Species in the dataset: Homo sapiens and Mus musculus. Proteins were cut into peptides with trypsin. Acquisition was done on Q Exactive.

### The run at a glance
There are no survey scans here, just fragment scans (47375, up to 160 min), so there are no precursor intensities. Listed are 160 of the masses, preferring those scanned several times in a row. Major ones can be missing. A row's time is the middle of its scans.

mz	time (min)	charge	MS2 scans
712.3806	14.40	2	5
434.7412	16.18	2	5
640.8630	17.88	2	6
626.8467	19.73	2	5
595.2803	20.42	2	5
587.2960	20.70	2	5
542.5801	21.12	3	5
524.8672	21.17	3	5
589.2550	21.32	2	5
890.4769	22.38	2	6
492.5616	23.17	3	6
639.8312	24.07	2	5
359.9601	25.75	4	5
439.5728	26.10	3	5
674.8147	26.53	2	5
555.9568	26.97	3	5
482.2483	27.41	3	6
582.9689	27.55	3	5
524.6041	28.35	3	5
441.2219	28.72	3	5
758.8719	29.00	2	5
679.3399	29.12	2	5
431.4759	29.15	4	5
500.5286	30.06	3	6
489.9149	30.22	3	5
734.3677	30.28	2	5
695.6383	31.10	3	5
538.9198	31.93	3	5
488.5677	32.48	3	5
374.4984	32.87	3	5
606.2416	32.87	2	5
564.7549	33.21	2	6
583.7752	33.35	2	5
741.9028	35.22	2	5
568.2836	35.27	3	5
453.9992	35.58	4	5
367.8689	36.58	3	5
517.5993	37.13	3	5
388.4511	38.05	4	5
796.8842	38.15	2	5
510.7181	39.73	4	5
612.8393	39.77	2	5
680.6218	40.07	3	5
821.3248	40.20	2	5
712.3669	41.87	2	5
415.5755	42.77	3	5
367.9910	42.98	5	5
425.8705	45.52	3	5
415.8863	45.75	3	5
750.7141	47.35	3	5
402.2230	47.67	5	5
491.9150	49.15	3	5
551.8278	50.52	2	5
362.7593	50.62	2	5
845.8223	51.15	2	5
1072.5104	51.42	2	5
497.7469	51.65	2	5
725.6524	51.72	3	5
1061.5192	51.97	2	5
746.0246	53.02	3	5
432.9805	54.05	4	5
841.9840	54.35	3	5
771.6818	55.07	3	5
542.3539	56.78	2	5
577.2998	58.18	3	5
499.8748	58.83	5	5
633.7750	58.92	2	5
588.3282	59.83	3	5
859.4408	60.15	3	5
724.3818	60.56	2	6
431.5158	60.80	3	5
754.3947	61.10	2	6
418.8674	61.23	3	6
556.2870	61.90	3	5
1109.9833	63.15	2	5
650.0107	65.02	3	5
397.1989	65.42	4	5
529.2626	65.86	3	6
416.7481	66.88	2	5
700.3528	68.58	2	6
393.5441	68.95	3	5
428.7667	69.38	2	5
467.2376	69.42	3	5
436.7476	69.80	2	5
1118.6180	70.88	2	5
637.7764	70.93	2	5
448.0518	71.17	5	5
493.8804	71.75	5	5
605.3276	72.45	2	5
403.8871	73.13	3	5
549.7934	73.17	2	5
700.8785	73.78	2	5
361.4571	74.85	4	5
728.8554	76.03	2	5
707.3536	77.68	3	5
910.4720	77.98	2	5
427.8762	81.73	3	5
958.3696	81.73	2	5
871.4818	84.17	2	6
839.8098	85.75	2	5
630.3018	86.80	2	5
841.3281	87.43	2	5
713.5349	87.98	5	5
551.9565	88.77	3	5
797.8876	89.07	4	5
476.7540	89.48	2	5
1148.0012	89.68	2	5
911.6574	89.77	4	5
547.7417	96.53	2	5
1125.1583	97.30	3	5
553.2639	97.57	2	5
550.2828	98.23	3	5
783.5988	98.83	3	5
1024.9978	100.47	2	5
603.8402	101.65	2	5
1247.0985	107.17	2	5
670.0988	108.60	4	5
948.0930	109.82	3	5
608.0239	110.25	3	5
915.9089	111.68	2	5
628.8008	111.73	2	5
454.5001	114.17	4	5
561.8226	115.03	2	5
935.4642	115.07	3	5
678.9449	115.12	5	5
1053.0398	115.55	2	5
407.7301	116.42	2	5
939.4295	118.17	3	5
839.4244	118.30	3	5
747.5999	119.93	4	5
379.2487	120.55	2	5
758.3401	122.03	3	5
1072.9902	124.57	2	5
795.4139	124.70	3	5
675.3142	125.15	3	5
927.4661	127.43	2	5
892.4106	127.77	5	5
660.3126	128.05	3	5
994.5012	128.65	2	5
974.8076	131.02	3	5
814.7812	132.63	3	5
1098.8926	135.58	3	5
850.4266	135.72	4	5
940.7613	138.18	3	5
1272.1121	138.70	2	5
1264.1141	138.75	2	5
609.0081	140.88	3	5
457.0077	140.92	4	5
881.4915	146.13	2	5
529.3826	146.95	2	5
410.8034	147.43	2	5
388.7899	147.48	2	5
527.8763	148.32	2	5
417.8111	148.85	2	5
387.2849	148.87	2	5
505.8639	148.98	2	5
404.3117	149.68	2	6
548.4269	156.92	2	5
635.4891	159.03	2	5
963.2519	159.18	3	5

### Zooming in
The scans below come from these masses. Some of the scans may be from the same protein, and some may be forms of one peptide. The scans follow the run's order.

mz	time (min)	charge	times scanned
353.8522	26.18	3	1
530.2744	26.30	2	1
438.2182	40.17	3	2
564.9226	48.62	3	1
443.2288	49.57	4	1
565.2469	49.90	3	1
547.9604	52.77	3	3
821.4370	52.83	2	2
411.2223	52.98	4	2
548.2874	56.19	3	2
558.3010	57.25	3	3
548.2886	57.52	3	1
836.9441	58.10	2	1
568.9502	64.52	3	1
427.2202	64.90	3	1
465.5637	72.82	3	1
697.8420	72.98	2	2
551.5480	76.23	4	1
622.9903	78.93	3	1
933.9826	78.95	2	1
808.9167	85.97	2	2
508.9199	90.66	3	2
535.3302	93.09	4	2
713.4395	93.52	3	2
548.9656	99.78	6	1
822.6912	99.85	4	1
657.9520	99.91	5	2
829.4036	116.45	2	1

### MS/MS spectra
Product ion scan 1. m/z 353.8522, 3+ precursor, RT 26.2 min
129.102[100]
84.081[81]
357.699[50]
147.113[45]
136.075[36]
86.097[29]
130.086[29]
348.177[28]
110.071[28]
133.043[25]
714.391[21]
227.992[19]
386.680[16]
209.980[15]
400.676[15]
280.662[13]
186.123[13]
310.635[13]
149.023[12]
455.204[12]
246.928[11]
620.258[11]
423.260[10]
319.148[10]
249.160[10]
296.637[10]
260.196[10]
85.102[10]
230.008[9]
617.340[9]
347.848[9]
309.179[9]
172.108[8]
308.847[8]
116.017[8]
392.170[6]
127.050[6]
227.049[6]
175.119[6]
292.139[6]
Likeliest peptide: C[Carbamidomethyl]GKPGHYIK (99%)
Peaks accounted for:
129.10  y1-H2O
84.08  immonium K-NH3
357.70  y6 2+
147.11  y1
136.08  immonium Y
86.10  immonium L/I
130.09  y1-NH3
348.18  precursor-NH3 3+
110.07  immonium H
133.04  a1
714.39  y6
400.68  b7 2+
280.66  y4 2+
186.12  int(GK)
310.64  b6-NH3 2+
455.20  int(PGHY)
620.26  b6-NH3
423.26  y3
319.15  b6 2+
260.20  y2
617.34  y5
347.85  precursor-H2O 3+
392.17  b7-NH3 2+
292.14  int(PGH)

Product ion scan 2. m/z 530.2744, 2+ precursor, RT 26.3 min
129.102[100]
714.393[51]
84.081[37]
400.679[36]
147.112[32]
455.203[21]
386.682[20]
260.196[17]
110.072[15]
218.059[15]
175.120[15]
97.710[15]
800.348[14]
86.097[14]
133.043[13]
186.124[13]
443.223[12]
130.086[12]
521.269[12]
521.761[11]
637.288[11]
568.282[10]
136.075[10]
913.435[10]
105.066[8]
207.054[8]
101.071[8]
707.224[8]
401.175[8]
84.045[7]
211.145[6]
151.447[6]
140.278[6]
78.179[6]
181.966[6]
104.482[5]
Same neutral mass as scan 1, at another charge and at about the same time. The peaks in common include that scan's b7 2+, y1, y2 and y6.
Likeliest peptide: C[Carbamidomethyl]GKPGHYIK (98%)
Peaks accounted for:
129.10  y1-H2O
714.39  y6
84.08  immonium K-NH3
400.68  b7 2+
147.11  y1
455.20  int(PGHY)
260.20  y2
110.07  immonium H
218.06  b2
800.35  b7
86.10  immonium L/I
133.04  a1
186.12  int(GK)
130.09  y1-NH3
521.27  precursor-H2O 2+
521.76  precursor-NH3 2+
637.29  b6
136.08  immonium Y
913.44  b8

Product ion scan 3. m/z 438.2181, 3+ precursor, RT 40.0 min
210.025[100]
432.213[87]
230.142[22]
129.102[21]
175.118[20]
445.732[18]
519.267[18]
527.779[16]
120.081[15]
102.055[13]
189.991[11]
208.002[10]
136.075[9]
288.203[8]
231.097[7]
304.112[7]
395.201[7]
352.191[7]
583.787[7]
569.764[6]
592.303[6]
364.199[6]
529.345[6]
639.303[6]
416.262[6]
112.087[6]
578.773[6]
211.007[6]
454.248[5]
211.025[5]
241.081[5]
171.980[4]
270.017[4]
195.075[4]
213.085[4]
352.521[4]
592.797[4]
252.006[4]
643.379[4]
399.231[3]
Likeliest peptide: EEFYREQRR (99%)
Peaks accounted for:
432.21  precursor-H2O 3+
230.14  y3 2+
175.12  y1
445.73  y6-NH3 2+
519.27  y7-NH3 2+
527.78  y7 2+
120.08  immonium F
102.06  a1
136.08  immonium Y
231.10  a2
395.20  y8 3+
352.19  y7 3+
583.79  y8-NH3 2+
569.76  b8 2+
592.30  y8 2+
364.20  y5-NH3 2+
112.09  immonium R-NH3
454.25  y6 2+
241.08  b2-H2O

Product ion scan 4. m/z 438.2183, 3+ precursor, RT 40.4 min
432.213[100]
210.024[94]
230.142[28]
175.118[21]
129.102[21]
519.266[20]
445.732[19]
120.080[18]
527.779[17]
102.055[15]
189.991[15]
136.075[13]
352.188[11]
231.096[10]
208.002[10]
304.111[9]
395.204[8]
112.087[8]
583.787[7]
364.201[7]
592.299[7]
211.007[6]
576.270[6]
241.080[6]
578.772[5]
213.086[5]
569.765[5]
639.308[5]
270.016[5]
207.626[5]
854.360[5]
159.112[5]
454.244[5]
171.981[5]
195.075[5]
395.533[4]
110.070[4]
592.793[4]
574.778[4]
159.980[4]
The same precursor as scan 3 and at about the same time. Recurring here: scan 3's b8 2+, y1, y3 2+, y6 2+, y7 2+, y7 3+, y8 2+ and y8 3+.
Likeliest peptide: EEFYREQRR (98%)
Peaks accounted for:
432.21  precursor-H2O 3+
230.14  y3 2+
175.12  y1
519.27  y7-NH3 2+
445.73  y6-NH3 2+
120.08  immonium F
527.78  y7 2+
102.06  a1
136.08  immonium Y
352.19  y7 3+
231.10  a2
395.20  y8 3+
112.09  immonium R-NH3
583.79  y8-NH3 2+
364.20  y5-NH3 2+
592.30  y8 2+
241.08  b2-H2O
569.77  b8 2+
854.36  b6
454.24  y6 2+

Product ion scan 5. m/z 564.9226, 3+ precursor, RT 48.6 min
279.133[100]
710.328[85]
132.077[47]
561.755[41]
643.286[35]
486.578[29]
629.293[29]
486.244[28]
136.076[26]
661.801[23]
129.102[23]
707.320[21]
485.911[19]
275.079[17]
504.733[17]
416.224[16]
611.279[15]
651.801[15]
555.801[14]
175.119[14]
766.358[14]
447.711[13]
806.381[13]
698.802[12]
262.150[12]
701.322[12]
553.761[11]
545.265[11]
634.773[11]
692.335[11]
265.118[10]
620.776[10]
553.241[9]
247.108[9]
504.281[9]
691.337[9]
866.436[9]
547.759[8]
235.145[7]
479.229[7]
Likeliest peptide: NC[Carbamidomethyl]PTNGDKNFESGPR (90%)
Peaks accounted for:
275.08  b2
416.22  y4
175.12  y1
806.38  y7
701.32  y13-NH3 2+
553.76  y10 2+
545.27  y5
692.34  y6

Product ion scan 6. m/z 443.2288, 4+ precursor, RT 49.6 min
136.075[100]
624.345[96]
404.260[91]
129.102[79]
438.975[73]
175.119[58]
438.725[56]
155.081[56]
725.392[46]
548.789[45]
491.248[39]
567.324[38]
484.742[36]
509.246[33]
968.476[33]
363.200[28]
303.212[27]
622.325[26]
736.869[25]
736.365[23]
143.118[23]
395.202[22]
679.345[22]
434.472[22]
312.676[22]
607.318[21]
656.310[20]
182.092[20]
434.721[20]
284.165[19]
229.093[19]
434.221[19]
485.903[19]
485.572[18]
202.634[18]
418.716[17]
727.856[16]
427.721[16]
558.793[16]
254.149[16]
Likeliest peptide: QAVNNFKNETGYTKR (99%)
Peaks accounted for:
136.08  immonium Y
624.35  y5
404.26  y3
438.98  precursor-NH3 4+
175.12  y1
438.73  precursor-H2O 4+
725.39  y6
548.79  y9 2+
491.25  y12 3+
567.32  y4
484.74  y8 2+
509.25  b5-H2O
968.48  y8
363.20  y6 2+
303.21  y2
622.33  y10 2+
736.87  y12 2+ isotope
736.37  y12 2+
395.20  b4-H2O
679.35  y11 2+
312.68  y5 2+
607.32  y5-NH3
656.31  b6-H2O
182.09  b2-H2O
284.17  y4 2+
229.09  int(NN)
202.63  y3 2+
418.72  y7-H2O 2+
727.86  y12-NH3 2+
427.72  y7 2+

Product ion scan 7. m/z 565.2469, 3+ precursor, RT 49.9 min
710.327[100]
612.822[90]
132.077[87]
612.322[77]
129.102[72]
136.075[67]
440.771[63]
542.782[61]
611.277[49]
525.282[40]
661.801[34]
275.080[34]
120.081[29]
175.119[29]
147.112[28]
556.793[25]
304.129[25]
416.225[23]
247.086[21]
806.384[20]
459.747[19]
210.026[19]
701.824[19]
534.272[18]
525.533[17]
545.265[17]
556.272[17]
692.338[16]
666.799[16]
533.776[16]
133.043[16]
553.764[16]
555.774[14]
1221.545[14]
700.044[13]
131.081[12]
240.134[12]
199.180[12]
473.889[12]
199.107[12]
Against scan 5, this peptide measures about 0.97 Da heavier. The peaks in common include that scan's b2, y1, y4, y5, y6, y7 and y10 2+.
Likeliest peptide: NC[Carbamidomethyl]PTN[Deamidated]GDKNFESGPR (99%)
Peaks accounted for:
710.33  y13 2+
611.28  y11 2+
661.80  y12 2+
275.08  b2
120.08  immonium F
175.12  y1
416.23  y4
247.09  a2
806.38  y7
701.82  y13-NH3 2+
545.27  y5
692.34  y6
133.04  immonium C(cam)
553.76  y10 2+
1221.55  y11
473.89  y13 3+

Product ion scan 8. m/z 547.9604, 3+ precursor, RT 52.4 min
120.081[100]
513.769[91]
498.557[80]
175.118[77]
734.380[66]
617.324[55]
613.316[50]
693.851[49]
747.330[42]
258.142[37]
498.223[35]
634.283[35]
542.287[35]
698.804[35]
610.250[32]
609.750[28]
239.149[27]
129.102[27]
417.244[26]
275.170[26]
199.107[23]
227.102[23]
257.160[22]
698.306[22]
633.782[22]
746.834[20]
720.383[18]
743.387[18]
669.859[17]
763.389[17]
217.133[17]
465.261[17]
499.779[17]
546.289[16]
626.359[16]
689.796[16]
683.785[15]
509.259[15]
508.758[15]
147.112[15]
Likeliest peptide: VRQLERENAELER (99%)
Peaks accounted for:
120.08  b2-NH3 2+
175.12  y1
734.38  b12 2+
617.32  y5
613.32  b10 2+
693.85  y11 2+
542.29  precursor-NH3 3+
239.15  b2-NH3
417.24  y3
669.86  b11 2+
763.39  y12-NH3 2+
546.29  y4
626.36  b5
509.26  y8 2+ isotope
508.76  y8 2+

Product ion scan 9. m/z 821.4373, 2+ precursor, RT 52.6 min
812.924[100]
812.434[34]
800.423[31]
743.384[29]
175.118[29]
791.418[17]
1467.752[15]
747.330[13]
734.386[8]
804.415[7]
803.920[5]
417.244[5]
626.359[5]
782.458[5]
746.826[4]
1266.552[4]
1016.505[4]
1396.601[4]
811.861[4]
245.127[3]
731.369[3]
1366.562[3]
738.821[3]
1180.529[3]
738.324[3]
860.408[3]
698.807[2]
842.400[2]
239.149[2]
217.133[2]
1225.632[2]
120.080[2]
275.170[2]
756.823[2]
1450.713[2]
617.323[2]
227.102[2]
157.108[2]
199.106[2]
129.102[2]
Same neutral mass as scan 8, in a different charge state and at about the same time. Shared peaks include that scan's b5, b12 2+, y1, y3 and y5.
Likeliest peptide: VRQLERENAELER (99%)
Peaks accounted for:
812.92  precursor-NH3 2+
812.43  precursor-H2O 2+
175.12  y1
1467.75  b12
734.39  b12 2+
417.24  y3
626.36  b5
782.46  b6
1016.51  y8
731.37  y6
860.41  y7
842.40  y7-H2O
239.15  b2-NH3
1225.63  b10
1450.71  b12-NH3
617.32  y5
157.11  y1-H2O

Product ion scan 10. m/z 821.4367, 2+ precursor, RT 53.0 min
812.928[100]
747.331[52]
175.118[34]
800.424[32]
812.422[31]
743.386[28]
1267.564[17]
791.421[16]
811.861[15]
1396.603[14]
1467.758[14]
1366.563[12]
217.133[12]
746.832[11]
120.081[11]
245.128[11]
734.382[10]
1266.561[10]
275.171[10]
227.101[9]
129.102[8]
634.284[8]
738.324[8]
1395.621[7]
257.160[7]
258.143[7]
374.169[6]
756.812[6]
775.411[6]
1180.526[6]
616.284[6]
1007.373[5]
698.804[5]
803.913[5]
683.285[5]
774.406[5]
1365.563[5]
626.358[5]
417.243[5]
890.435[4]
The same neutral mass as scan 8, in a different charge state. The peaks in common include scan 8's b5, b12 2+, y1 and y3.
Likeliest peptide: VRQLERENAELER (90%)
Peaks accounted for:
812.93  precursor-NH3 2+
175.12  y1
812.42  precursor-H2O 2+
1467.76  b12
734.38  b12 2+
626.36  b5
417.24  y3

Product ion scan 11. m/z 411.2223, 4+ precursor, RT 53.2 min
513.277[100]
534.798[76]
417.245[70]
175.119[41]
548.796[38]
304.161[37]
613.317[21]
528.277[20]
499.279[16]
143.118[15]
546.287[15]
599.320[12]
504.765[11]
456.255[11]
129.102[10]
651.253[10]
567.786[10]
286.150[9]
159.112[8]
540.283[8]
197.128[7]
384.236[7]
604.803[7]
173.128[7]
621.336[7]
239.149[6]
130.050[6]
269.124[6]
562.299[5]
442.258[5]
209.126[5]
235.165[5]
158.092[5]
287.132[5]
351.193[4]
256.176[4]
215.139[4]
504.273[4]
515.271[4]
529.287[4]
The same neutral mass as scan 8, at another charge. Recurring here: scan 8's b10 2+, y1, y3 and y4.
Likeliest peptide: VRQLERENAELER (99%)
Peaks accounted for:
513.28  b8 2+
417.25  y3
175.12  y1
548.80  b9 2+
304.16  y2
613.32  b10 2+
528.28  y4-H2O
546.29  y4
599.32  y5-H2O
504.77  b8-NH3 2+
456.26  b7 2+
286.15  y2-H2O
540.28  b9-NH3 2+
384.24  b3
604.80  b10-NH3 2+
239.15  b2-NH3
209.13  y3 2+
158.09  y1-NH3
287.13  y2-NH3
256.18  b2
504.27  b8-H2O 2+

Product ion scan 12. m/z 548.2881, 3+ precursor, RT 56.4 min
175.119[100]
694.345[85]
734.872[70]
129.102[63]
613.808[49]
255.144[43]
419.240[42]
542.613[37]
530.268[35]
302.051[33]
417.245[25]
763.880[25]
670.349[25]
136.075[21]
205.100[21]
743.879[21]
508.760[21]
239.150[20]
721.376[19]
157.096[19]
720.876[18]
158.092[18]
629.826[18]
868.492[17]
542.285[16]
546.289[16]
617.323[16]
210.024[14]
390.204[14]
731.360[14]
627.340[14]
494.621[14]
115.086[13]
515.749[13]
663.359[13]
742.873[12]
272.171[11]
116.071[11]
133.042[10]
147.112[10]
Compared with scan 11, the neutral mass is about 0.98 Da heavier. Recurring here: that scan's y1, y3 and y4. Shifted by that mass, divided by the ion's charge: scan 11's b10 2+ to 613.81.
Likeliest peptide: VRQ[Deamidated]LERENAELER (98%)
Peaks accounted for:
175.12  y1
694.35  y11 2+
734.87  b12 2+
613.81  b10 2+
542.61  precursor-NH3 3+
417.25  y3
763.88  y12-NH3 2+
670.35  b11 2+
508.76  y8 2+
239.15  b2-NH3
158.09  y1-NH3
629.83  y10 2+
542.29  precursor-H2O 3+
546.29  y4
617.32  y5
731.36  y6
627.34  b5

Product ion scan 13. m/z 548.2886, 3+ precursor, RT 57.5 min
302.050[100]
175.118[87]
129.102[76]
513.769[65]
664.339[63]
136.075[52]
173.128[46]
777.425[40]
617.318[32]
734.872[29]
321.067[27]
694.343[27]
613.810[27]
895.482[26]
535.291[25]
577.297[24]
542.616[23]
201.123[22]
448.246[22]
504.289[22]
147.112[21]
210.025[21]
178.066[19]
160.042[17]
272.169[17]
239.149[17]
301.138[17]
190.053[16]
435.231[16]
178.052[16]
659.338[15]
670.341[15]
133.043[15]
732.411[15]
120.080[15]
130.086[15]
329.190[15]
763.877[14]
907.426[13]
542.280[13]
Same precursor as scan 12. A modification may sit on another residue here, which would move the fragments between the two sites. Recurring here: scan 12's b10 2+, b12 2+, y1, y5 and y11 2+.
Likeliest peptide: VRQLEREN[Deamidated]AELER (70%); or VRQ[Deamidated]LERENAELER (10%); or other (20%)
The fragments leave the site open.
Peaks accounted for (first sequence):
175.12  y1
513.77  b8 2+
617.32  y5
734.87  b12 2+
694.34  y11 2+
613.81  b10 2+
542.62  precursor-NH3 3+
239.15  b2-NH3
120.08  b2-NH3 2+
763.88  y12-NH3 2+
542.28  precursor-H2O 3+

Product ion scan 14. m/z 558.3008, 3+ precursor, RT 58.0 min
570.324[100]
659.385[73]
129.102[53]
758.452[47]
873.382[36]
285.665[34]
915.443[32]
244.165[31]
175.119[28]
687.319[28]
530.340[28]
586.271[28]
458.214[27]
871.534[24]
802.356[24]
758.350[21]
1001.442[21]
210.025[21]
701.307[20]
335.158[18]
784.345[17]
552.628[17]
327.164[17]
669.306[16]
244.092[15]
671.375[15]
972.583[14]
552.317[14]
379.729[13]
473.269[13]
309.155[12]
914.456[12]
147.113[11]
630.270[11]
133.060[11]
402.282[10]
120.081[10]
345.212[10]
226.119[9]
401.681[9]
Likeliest peptide: KEEDQATLVEQVKR (99%)
Peaks accounted for:
659.39  y5
758.45  y6
915.44  b8
175.12  y1
530.34  y4
871.53  y7
802.36  b7
701.31  b6
784.35  b7-H2O
552.63  precursor-NH3 3+
972.58  y8
379.73  y6 2+
630.27  b5
402.28  y3
401.68  b7 2+
Another precursor seems to contribute: RWDQTADQTPGATPK, 3+, precursor 557.94. Ions: y1 147.11, y2 244.17, y3 345.21, b3 458.21, y5 473.27, y6 570.32, b4 586.27, y7 671.38, b5 687.32, b7 873.38, y9 914.46, b8 1001.44

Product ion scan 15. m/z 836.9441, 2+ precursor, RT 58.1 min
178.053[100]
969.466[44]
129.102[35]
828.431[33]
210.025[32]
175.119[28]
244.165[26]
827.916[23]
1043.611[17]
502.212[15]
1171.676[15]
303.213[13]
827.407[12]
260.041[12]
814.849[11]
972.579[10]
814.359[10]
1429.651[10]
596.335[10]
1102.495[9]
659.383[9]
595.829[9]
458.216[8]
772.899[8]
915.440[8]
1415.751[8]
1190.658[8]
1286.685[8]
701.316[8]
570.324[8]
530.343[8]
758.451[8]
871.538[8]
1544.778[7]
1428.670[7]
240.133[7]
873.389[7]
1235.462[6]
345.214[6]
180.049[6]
The same neutral mass as scan 14, in a different charge state and at about the same time. Recurring here: that scan's b6, b8, y1, y4, y5, y6, y7 and y8.
Likeliest peptide: KEEDQATLVEQVKR (99%)
Peaks accounted for:
828.43  precursor-NH3 2+
175.12  y1
1043.61  y9
502.21  b4
1171.68  y10
303.21  y2
972.58  y8
659.38  y5
458.22  b8 2+
772.90  y13 2+
915.44  b8
1415.75  y12
1286.69  y11
701.32  b6
530.34  y4
758.45  y6
871.54  y7
1544.78  y13
240.13  b2-H2O
Another precursor seems to contribute: RWDQTADQTPGATPK, 2+, precursor 836.41. Ions: y2 244.17, y3 345.21, y6 570.32, b7 873.39, b9 1102.50

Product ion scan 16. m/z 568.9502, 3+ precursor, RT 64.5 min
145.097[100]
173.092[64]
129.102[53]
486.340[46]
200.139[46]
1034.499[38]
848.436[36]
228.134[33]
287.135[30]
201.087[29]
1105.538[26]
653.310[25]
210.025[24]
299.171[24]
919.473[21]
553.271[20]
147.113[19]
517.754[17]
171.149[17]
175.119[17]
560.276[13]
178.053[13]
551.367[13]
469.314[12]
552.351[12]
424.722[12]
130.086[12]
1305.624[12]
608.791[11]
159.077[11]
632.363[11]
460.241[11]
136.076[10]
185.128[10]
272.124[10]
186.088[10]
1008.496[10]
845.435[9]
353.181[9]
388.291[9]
Likeliest peptide: TANLAEAN[Deamidated]ASEEDKIK (99%)
Peaks accounted for:
145.10  a2
173.09  b2
129.10  y1-H2O
200.14  int(NL-CO)
1034.50  y9
848.44  y7
228.13  int(NL)
287.14  b3
201.09  int(AE)
1105.54  y10
653.31  y12 2+
299.17  int(ANL)
919.47  y8
553.27  y10 2+
147.11  y1
517.75  y9 2+
424.72  y7 2+
130.09  y1-NH3
1305.62  y12
608.79  y11-H2O 2+
159.08  int(AS)
632.36  y5
460.24  y8 2+
185.13  int(LA)
272.12  int(AEA)
186.09  int(AN)
388.29  y3

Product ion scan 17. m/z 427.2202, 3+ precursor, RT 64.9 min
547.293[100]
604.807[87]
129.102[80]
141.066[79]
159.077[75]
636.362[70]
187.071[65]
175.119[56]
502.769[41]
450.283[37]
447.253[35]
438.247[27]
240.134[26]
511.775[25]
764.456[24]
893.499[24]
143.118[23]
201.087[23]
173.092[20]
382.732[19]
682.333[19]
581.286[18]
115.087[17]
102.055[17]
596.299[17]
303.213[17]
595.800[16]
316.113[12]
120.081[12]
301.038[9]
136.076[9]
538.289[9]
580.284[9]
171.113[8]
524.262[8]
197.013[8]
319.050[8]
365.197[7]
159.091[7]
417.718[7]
Likeliest peptide: ADAEEKWFKR (99%)
Peaks accounted for:
547.29  y8 2+
604.81  y9 2+
159.08  a2
636.36  y4
187.07  b2
175.12  y1
502.77  y7-H2O 2+
450.28  y3
447.25  y6 2+
438.25  y6-H2O 2+
511.78  y7 2+
764.46  y5
893.50  y6
201.09  int(AE)
173.09  int(AE-CO)
382.73  y5 2+
102.06  immonium E
596.30  y9-NH3 2+
303.21  y2
595.80  y9-H2O 2+
316.11  int(DAE)
120.08  immonium F
538.29  y8-H2O 2+
365.20  y8 3+
159.09  immonium W

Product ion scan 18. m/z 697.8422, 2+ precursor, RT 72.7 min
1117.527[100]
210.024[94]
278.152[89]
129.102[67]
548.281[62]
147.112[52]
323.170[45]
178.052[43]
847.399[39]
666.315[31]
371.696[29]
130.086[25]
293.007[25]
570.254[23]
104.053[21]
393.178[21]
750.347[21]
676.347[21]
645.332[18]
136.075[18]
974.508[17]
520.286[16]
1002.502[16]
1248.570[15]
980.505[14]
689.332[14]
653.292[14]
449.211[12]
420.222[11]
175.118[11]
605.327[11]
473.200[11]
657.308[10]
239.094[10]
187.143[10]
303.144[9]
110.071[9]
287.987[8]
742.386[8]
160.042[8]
Likeliest peptide: YREVPPPYDMK (99%)
Peaks accounted for:
1117.53  b9
278.15  y2
129.10  y1-H2O
548.28  b4
147.11  y1
323.17  b5 2+
847.40  y7
371.70  b6 2+
130.09  y1-NH3
570.25  int(PPPYD)
104.05  immonium M
393.18  y3
750.35  y6
645.33  b5
136.08  immonium Y
974.51  a8
520.29  a4
1002.50  b8
1248.57  b10
689.33  precursor-NH3 2+
653.29  y5
449.21  b3
420.22  b7 2+
473.20  int(PPYD)
303.14  b2-NH3
742.39  b6

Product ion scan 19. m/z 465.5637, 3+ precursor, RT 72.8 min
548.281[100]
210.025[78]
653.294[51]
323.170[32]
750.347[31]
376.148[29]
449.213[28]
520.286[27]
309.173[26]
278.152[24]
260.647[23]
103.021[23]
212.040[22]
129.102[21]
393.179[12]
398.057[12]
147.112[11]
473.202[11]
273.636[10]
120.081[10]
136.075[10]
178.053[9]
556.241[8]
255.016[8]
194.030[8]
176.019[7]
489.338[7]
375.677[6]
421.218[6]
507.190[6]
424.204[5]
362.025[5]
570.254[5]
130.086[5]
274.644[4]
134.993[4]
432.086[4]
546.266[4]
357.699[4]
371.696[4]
Same neutral mass as scan 18, in a different charge state and at about the same time. The peaks in common include scan 18's b4, b5 2+, b6 2+, y1, y2, y3, y5 and y6.
Likeliest peptide: YREVPPPYDMK (99%)
Peaks accounted for:
548.28  b4
653.29  y5
323.17  b5 2+
750.35  y6
376.15  int(PYD)
449.21  b3
520.29  a4
278.15  y2
129.10  y1-H2O
393.18  y3
147.11  y1
473.20  int(PPYD)
136.08  immonium Y
556.24  y4
375.68  y6 2+
421.22  a3
507.19  int(PYDM)
424.20  y7 2+
570.25  int(PPPYD)
130.09  y1-NH3
274.64  b4 2+
371.70  b6 2+

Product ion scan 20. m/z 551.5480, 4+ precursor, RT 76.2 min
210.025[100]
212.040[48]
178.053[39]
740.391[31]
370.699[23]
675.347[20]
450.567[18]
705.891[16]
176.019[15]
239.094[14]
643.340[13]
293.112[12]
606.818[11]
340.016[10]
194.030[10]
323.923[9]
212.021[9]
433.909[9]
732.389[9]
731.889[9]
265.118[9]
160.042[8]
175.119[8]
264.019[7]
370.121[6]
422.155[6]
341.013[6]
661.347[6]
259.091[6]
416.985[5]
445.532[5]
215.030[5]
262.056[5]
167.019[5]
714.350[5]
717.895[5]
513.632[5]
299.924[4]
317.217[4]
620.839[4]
Likeliest peptide: RGESGNIKAGLEHLPPAEQAK selected as M+1 (90%)
Peaks accounted for:
740.39  y7
370.70  y7 2+
675.35  b13 2+
450.57  b13 3+
643.34  y6
606.82  b12 2+
732.39  b14 2+ isotope
731.89  b14 2+
714.35  b7

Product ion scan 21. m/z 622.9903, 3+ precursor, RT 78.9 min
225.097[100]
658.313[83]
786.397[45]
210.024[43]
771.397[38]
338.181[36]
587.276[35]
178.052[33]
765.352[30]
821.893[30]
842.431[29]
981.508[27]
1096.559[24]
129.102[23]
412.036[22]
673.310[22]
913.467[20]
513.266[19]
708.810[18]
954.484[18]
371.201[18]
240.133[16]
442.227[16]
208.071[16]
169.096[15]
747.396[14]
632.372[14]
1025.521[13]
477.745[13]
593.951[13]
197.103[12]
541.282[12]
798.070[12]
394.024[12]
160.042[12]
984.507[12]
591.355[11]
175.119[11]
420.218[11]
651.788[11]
Likeliest peptide: DSDNKILPAAALASEHSK (99%)
Peaks accounted for:
658.31  y6
786.40  b7
771.40  y7
587.28  y5
842.43  y8
1096.56  b11
129.10  y1-H2O
673.31  b6
913.47  y9
513.27  b10 2+
954.48  b9
371.20  y3
240.13  int(PAA)
442.23  b8 2+
169.10  int(PA)
1025.52  b10
477.75  b9 2+
541.28  y11 2+
984.51  y10
Another precursor seems to contribute: SHLLNC[Carbamidomethyl]C[Carbamidomethyl]PHDVLSGTR, 3+, precursor 622.63. Ions: y1 175.12, b2 225.10, b3 338.18, y4 420.22, y6 632.37, y7 747.40, y9 981.51

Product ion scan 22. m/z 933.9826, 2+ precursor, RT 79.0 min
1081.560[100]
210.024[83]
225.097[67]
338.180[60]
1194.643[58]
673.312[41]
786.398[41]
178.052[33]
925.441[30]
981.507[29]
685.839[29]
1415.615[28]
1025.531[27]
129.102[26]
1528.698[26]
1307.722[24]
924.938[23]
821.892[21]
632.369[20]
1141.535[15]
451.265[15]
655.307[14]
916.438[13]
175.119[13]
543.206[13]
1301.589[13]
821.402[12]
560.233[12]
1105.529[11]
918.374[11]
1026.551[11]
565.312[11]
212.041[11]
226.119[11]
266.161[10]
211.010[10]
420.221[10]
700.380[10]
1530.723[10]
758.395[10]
Same neutral mass as scan 21, in a different charge state and at about the same time. The peaks in common include scan 21's b6, b7 and b10.
Likeliest peptide: DSDNKILPAAALASEHSK (60%); or other (40%)
Peaks accounted for:
1081.56  y11
1194.64  y12
673.31  b6
786.40  b7
1025.53  b10
129.10  y1-H2O
1307.72  y13
655.31  b6-H2O
543.21  b5-NH3
560.23  b5
Another precursor seems to contribute: SHLLNC[Carbamidomethyl]C[Carbamidomethyl]PHDVLSGTR, 2+, precursor 933.44. Ions: y1 175.12, b2 225.10, b3 338.18, y4 420.22, b4 451.27, y6 632.37, y9 981.51, y10 1141.54, y12 1415.62, y13 1528.70

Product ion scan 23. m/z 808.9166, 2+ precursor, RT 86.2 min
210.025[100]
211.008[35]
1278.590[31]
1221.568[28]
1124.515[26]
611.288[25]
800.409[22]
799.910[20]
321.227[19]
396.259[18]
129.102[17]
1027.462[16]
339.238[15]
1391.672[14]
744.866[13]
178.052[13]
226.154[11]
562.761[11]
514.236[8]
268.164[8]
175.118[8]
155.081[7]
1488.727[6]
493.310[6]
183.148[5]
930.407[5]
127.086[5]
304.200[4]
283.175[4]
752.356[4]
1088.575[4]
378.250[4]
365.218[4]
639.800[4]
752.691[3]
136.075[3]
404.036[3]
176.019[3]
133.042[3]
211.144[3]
Likeliest peptide: KPLGPPPPSYTC[Carbamidomethyl]FR (99%)
Peaks accounted for:
1278.59  y11
1221.57  y10
1124.52  y9
611.29  y10 2+
800.41  precursor-H2O 2+ isotope
799.91  precursor-H2O 2+
321.23  b3-H2O
396.26  b4
1027.46  y8
339.24  b3
1391.67  y12
744.87  y13 2+
226.15  b2
562.76  y9 2+
514.24  y8 2+
268.16  int(PLG)
175.12  y1
155.08  int(GP)
1488.73  y13
493.31  b5
183.15  int(PL-CO)
930.41  y7
127.09  int(GP-CO)
378.25  b4-H2O
365.22  int(PLGP)
639.80  y11 2+
136.08  immonium Y
133.04  immonium C(cam)
211.14  int(PL)

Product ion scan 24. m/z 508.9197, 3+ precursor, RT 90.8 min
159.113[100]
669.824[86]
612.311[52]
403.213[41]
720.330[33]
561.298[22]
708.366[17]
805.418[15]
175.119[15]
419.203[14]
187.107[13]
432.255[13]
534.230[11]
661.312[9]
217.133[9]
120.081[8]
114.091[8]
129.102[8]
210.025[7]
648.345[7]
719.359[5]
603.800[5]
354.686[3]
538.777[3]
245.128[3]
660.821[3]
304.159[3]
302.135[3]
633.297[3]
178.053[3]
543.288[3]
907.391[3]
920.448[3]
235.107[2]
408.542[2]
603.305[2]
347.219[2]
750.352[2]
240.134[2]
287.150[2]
Likeliest peptide: SVDFRDPFEKER (99%)
Peaks accounted for:
159.11  a2
669.82  y10 2+
612.31  y9 2+
403.21  y6 2+
720.33  b6
561.30  y4
708.37  y5
805.42  y6
175.12  y1
419.20  int(DFR)
187.11  b2
432.26  y3
534.23  int(DFRD)
661.31  y10-NH3 2+
217.13  int(PF-CO)
120.08  immonium F
719.36  y11 2+
603.80  y9-NH3 2+
354.69  y5 2+
538.78  y8 2+
245.13  int(PF)
660.82  y10-H2O 2+
304.16  y2
302.14  b3
543.29  y4-H2O
920.45  y7
408.54  y9 3+
603.31  y9-H2O 2+

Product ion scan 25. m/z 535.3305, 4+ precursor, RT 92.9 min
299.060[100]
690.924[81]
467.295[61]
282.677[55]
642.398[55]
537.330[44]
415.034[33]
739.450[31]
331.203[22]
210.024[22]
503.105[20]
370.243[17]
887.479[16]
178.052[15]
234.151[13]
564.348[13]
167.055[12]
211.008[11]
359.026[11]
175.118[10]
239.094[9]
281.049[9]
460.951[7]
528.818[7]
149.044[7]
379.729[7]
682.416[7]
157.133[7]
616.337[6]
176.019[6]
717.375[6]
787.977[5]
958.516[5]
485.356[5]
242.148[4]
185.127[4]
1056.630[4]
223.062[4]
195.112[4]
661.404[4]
Likeliest peptide: KQLPPPPPPIPPPRPLIQR (90%)
Peaks accounted for:
690.92  y12 2+
467.30  b4
282.68  b5 2+
642.40  y11 2+
537.33  y9 2+
739.45  y13 2+
331.20  b6 2+
370.24  b3
234.15  b4 2+
564.35  b5
175.12  y1
460.95  y12 3+
528.82  y9-NH3 2+
379.73  b7 2+
682.42  y12-NH3 2+
787.98  y14 2+
242.15  int(QL)
1056.63  y9-NH3
195.11  int(PP)
661.40  b6

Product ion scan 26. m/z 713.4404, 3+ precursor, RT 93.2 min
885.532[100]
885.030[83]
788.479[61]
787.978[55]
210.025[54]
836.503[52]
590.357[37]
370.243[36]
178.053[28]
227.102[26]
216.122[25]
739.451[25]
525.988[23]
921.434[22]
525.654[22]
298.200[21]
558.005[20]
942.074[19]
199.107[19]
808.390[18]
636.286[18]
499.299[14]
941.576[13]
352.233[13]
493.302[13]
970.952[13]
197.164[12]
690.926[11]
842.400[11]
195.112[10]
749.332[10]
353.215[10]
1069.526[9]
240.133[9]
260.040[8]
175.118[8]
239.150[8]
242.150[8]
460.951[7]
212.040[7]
The same neutral mass as scan 25, at another charge and at about the same time. Shared peaks include that scan's b3, y1, y12 2+, y13 2+ and y14 2+.
Likeliest peptide: KQLPPPPPPIPPPRPLIQR (90%)
Peaks accounted for:
885.53  y16 2+ isotope
885.03  y16 2+
788.48  y14 2+ isotope
787.98  y14 2+
836.50  y15 2+
590.36  y16 3+
370.24  b3
739.45  y13 2+
942.07  y17 2+ isotope
941.58  y17 2+
352.23  b3-H2O
690.93  y12 2+
353.22  b3-NH3
240.13  b2-NH3
175.12  y1
239.15  b2-H2O

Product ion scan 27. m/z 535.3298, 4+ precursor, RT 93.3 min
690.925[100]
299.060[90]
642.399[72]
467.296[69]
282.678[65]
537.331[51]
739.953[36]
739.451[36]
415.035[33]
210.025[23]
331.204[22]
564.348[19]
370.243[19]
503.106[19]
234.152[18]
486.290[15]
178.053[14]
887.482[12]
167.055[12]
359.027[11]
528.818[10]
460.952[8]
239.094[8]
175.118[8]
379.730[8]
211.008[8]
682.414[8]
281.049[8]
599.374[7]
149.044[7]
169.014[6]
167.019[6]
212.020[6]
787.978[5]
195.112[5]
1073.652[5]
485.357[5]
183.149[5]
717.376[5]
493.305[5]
Same precursor as scan 25 and at about the same time. Shared peaks include scan 25's b7 2+, y1, y9 2+, y11 2+, y12 2+, y12 3+, y13 2+ and y14 2+.
Likeliest peptide: KQLPPPPPPIPPPRPLIQR (90%)
Peaks accounted for:
690.93  y12 2+
642.40  y11 2+
467.30  b4
282.68  b5 2+
537.33  y9 2+
739.95  y13 2+ isotope
739.45  y13 2+
331.20  b6 2+
564.35  b5
370.24  b3
234.15  b4 2+
528.82  y9-NH3 2+
460.95  y12 3+
175.12  y1
379.73  b7 2+
682.41  y12-NH3 2+
787.98  y14 2+
195.11  int(PP)
1073.65  y9
493.31  y13 3+

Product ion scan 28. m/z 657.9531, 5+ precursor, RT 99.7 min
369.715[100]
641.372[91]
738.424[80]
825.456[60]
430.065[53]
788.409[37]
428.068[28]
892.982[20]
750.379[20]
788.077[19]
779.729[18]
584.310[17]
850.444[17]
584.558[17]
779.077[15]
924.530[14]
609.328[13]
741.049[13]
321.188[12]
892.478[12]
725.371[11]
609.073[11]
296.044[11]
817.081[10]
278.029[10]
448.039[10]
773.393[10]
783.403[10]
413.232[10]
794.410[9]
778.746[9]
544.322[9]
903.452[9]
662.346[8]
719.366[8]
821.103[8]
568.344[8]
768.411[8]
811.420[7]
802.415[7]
Likeliest peptide: INTARPGGGRPGWEHSNKLGYLVSPPQQIR (60%); or other (40%)
Peaks accounted for:
369.72  y6 2+
641.37  y5
738.42  y6
825.46  y7
788.41  b22 3+ isotope
750.38  b21 3+
788.08  b22 3+
924.53  y8
321.19  y5 2+
725.37  b14 2+
413.23  y7 2+
544.32  y4
821.10  b23 3+

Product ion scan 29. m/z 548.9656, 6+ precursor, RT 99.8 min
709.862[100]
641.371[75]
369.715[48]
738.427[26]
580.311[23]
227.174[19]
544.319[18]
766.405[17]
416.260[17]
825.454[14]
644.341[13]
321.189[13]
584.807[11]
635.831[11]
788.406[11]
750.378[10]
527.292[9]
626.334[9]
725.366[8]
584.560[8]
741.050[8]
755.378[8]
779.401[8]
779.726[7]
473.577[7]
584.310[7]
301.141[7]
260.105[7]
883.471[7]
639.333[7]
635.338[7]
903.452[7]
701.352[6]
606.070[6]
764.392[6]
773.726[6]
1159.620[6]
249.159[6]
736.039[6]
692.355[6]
Likeliest peptide: INTARPGGGRPGWEHSNKLGYLVSPPQQIR selected as M+3 (85%); or other (15%)
Peaks accounted for:
641.37  y5
369.72  y6 2+
738.43  y6
544.32  y4
416.26  y3
825.45  y7
321.19  y5 2+
750.38  b21 3+
527.29  y4-NH3
725.37  b14 2+

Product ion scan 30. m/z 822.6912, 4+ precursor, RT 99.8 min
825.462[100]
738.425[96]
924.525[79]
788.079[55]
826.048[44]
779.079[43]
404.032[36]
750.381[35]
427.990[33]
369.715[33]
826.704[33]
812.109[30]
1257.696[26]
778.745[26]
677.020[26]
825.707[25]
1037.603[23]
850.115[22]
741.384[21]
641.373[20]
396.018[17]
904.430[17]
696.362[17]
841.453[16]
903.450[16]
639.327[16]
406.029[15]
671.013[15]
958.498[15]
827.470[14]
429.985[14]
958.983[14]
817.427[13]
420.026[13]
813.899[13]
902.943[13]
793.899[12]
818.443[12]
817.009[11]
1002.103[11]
Likeliest peptide: INTARPGGGRPGWEHSNKLGYLVSPPQQIR selected as M+2 (85%); or other (15%)
Peaks accounted for:
825.46  y7
738.43  y6
924.53  y8
788.08  b22 3+
750.38  b21 3+
369.72  y6 2+
1257.70  y11
677.02  b19 3+
1037.60  y9
850.12  b24 3+
641.37  y5
639.33  b18 3+
793.90  b15 2+

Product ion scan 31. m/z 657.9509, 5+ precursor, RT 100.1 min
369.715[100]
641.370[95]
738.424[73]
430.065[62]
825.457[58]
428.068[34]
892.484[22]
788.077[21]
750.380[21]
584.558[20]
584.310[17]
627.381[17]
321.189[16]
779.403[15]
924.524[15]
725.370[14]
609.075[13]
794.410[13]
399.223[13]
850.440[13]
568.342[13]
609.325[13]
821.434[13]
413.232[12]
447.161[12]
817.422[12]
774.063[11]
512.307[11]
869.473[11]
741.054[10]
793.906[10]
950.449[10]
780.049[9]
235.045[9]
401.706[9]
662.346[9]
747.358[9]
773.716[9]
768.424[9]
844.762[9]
Likeliest peptide: INTARPGGGRPGWEHSNKLGYLVSPPQQIR (90%)
Peaks accounted for:
369.72  y6 2+
641.37  y5
738.42  y6
825.46  y7
788.08  b22 3+
750.38  b21 3+
321.19  y5 2+
924.52  y8
725.37  b14 2+
794.41  b15 2+ isotope
821.43  y21 3+
413.23  y7 2+
793.91  b15 2+

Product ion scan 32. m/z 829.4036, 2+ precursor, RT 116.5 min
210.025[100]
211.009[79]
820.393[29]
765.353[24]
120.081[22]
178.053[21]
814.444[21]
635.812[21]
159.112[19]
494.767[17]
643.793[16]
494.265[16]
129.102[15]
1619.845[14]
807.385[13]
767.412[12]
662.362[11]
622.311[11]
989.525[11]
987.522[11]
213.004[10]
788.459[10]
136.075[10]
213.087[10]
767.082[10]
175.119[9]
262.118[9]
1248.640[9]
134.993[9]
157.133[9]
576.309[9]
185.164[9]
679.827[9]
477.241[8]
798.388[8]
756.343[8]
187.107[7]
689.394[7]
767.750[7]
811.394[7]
Likeliest peptide: no peptide assigned

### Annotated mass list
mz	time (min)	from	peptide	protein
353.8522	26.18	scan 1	C[Carbamidomethyl]GKPGHYIK	RBBP6
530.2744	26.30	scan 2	C[Carbamidomethyl]GKPGHYIK	RBBP6
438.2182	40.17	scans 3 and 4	EEFYREQRR	RBBP6
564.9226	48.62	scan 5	NC[Carbamidomethyl]PTNGDKNFESGPR	RBBP6
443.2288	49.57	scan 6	QAVNNFKNETGYTKR	RBBP6
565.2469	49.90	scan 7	NC[Carbamidomethyl]PTN[Deamidated]GDKNFESGPR	RBBP6
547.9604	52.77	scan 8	VRQLERENAELER	-
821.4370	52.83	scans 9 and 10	VRQLERENAELER	-
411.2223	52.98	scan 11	VRQLERENAELER	-
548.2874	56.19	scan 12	VRQ[Deamidated]LERENAELER	-
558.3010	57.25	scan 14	KEEDQATLVEQVKR	RSRC1
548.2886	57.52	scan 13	VRQLEREN[Deamidated]AELER (uncertain)	-
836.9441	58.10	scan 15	KEEDQATLVEQVKR	RSRC1
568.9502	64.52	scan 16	TANLAEAN[Deamidated]ASEEDKIK	RBBP6
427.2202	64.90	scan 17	ADAEEKWFKR	RSRC1
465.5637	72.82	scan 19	YREVPPPYDMK	RBBP6
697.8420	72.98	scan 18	YREVPPPYDMK	RBBP6
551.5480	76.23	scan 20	RGESGNIKAGLEHLPPAEQAK selected as M+1	RSRC1
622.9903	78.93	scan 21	DSDNKILPAAALASEHSK	RBBP6
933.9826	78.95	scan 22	DSDNKILPAAALASEHSK (uncertain)	RBBP6, if the peptide is right
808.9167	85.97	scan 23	KPLGPPPPSYTC[Carbamidomethyl]FR	RBBP6
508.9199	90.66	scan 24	SVDFRDPFEKER	RBBP6
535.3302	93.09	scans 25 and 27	KQLPPPPPPIPPPRPLIQR	RBBP6
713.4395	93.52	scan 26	KQLPPPPPPIPPPRPLIQR	RBBP6
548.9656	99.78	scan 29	INTARPGGGRPGWEHSNKLGYLVSPPQQIR selected as M+3	RBBP6
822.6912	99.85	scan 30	INTARPGGGRPGWEHSNKLGYLVSPPQQIR selected as M+2	RBBP6
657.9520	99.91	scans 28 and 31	INTARPGGGRPGWEHSNKLGYLVSPPQQIR	RBBP6
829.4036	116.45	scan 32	unknown	-

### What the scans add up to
- Scans 1, 2, 3, 4, 5, 6, 7, 16, 18, 19, 21, 23, 24, 25, 26, 27, 29, 30 and 31: 11 peptides of E3 ubiquitin-protein ligase RBBP6 (RBBP6, Q7Z6E9, Homo sapiens). These scans cover residues 117-132, 150-187, 317-331, 334-352, 431-448, 493-522, 639-647, 799-809 and 815-826 of its 1792 residues. Scans 22 and 28 may belong here too.
- Scans 14, 15, 17 and 20: 3 peptides of Serine/Arginine-related protein 53 (RSRC1, Q96IZ7, Homo sapiens). These scans cover residues 164-184, 215-228 and 310-319 of its 334 residues.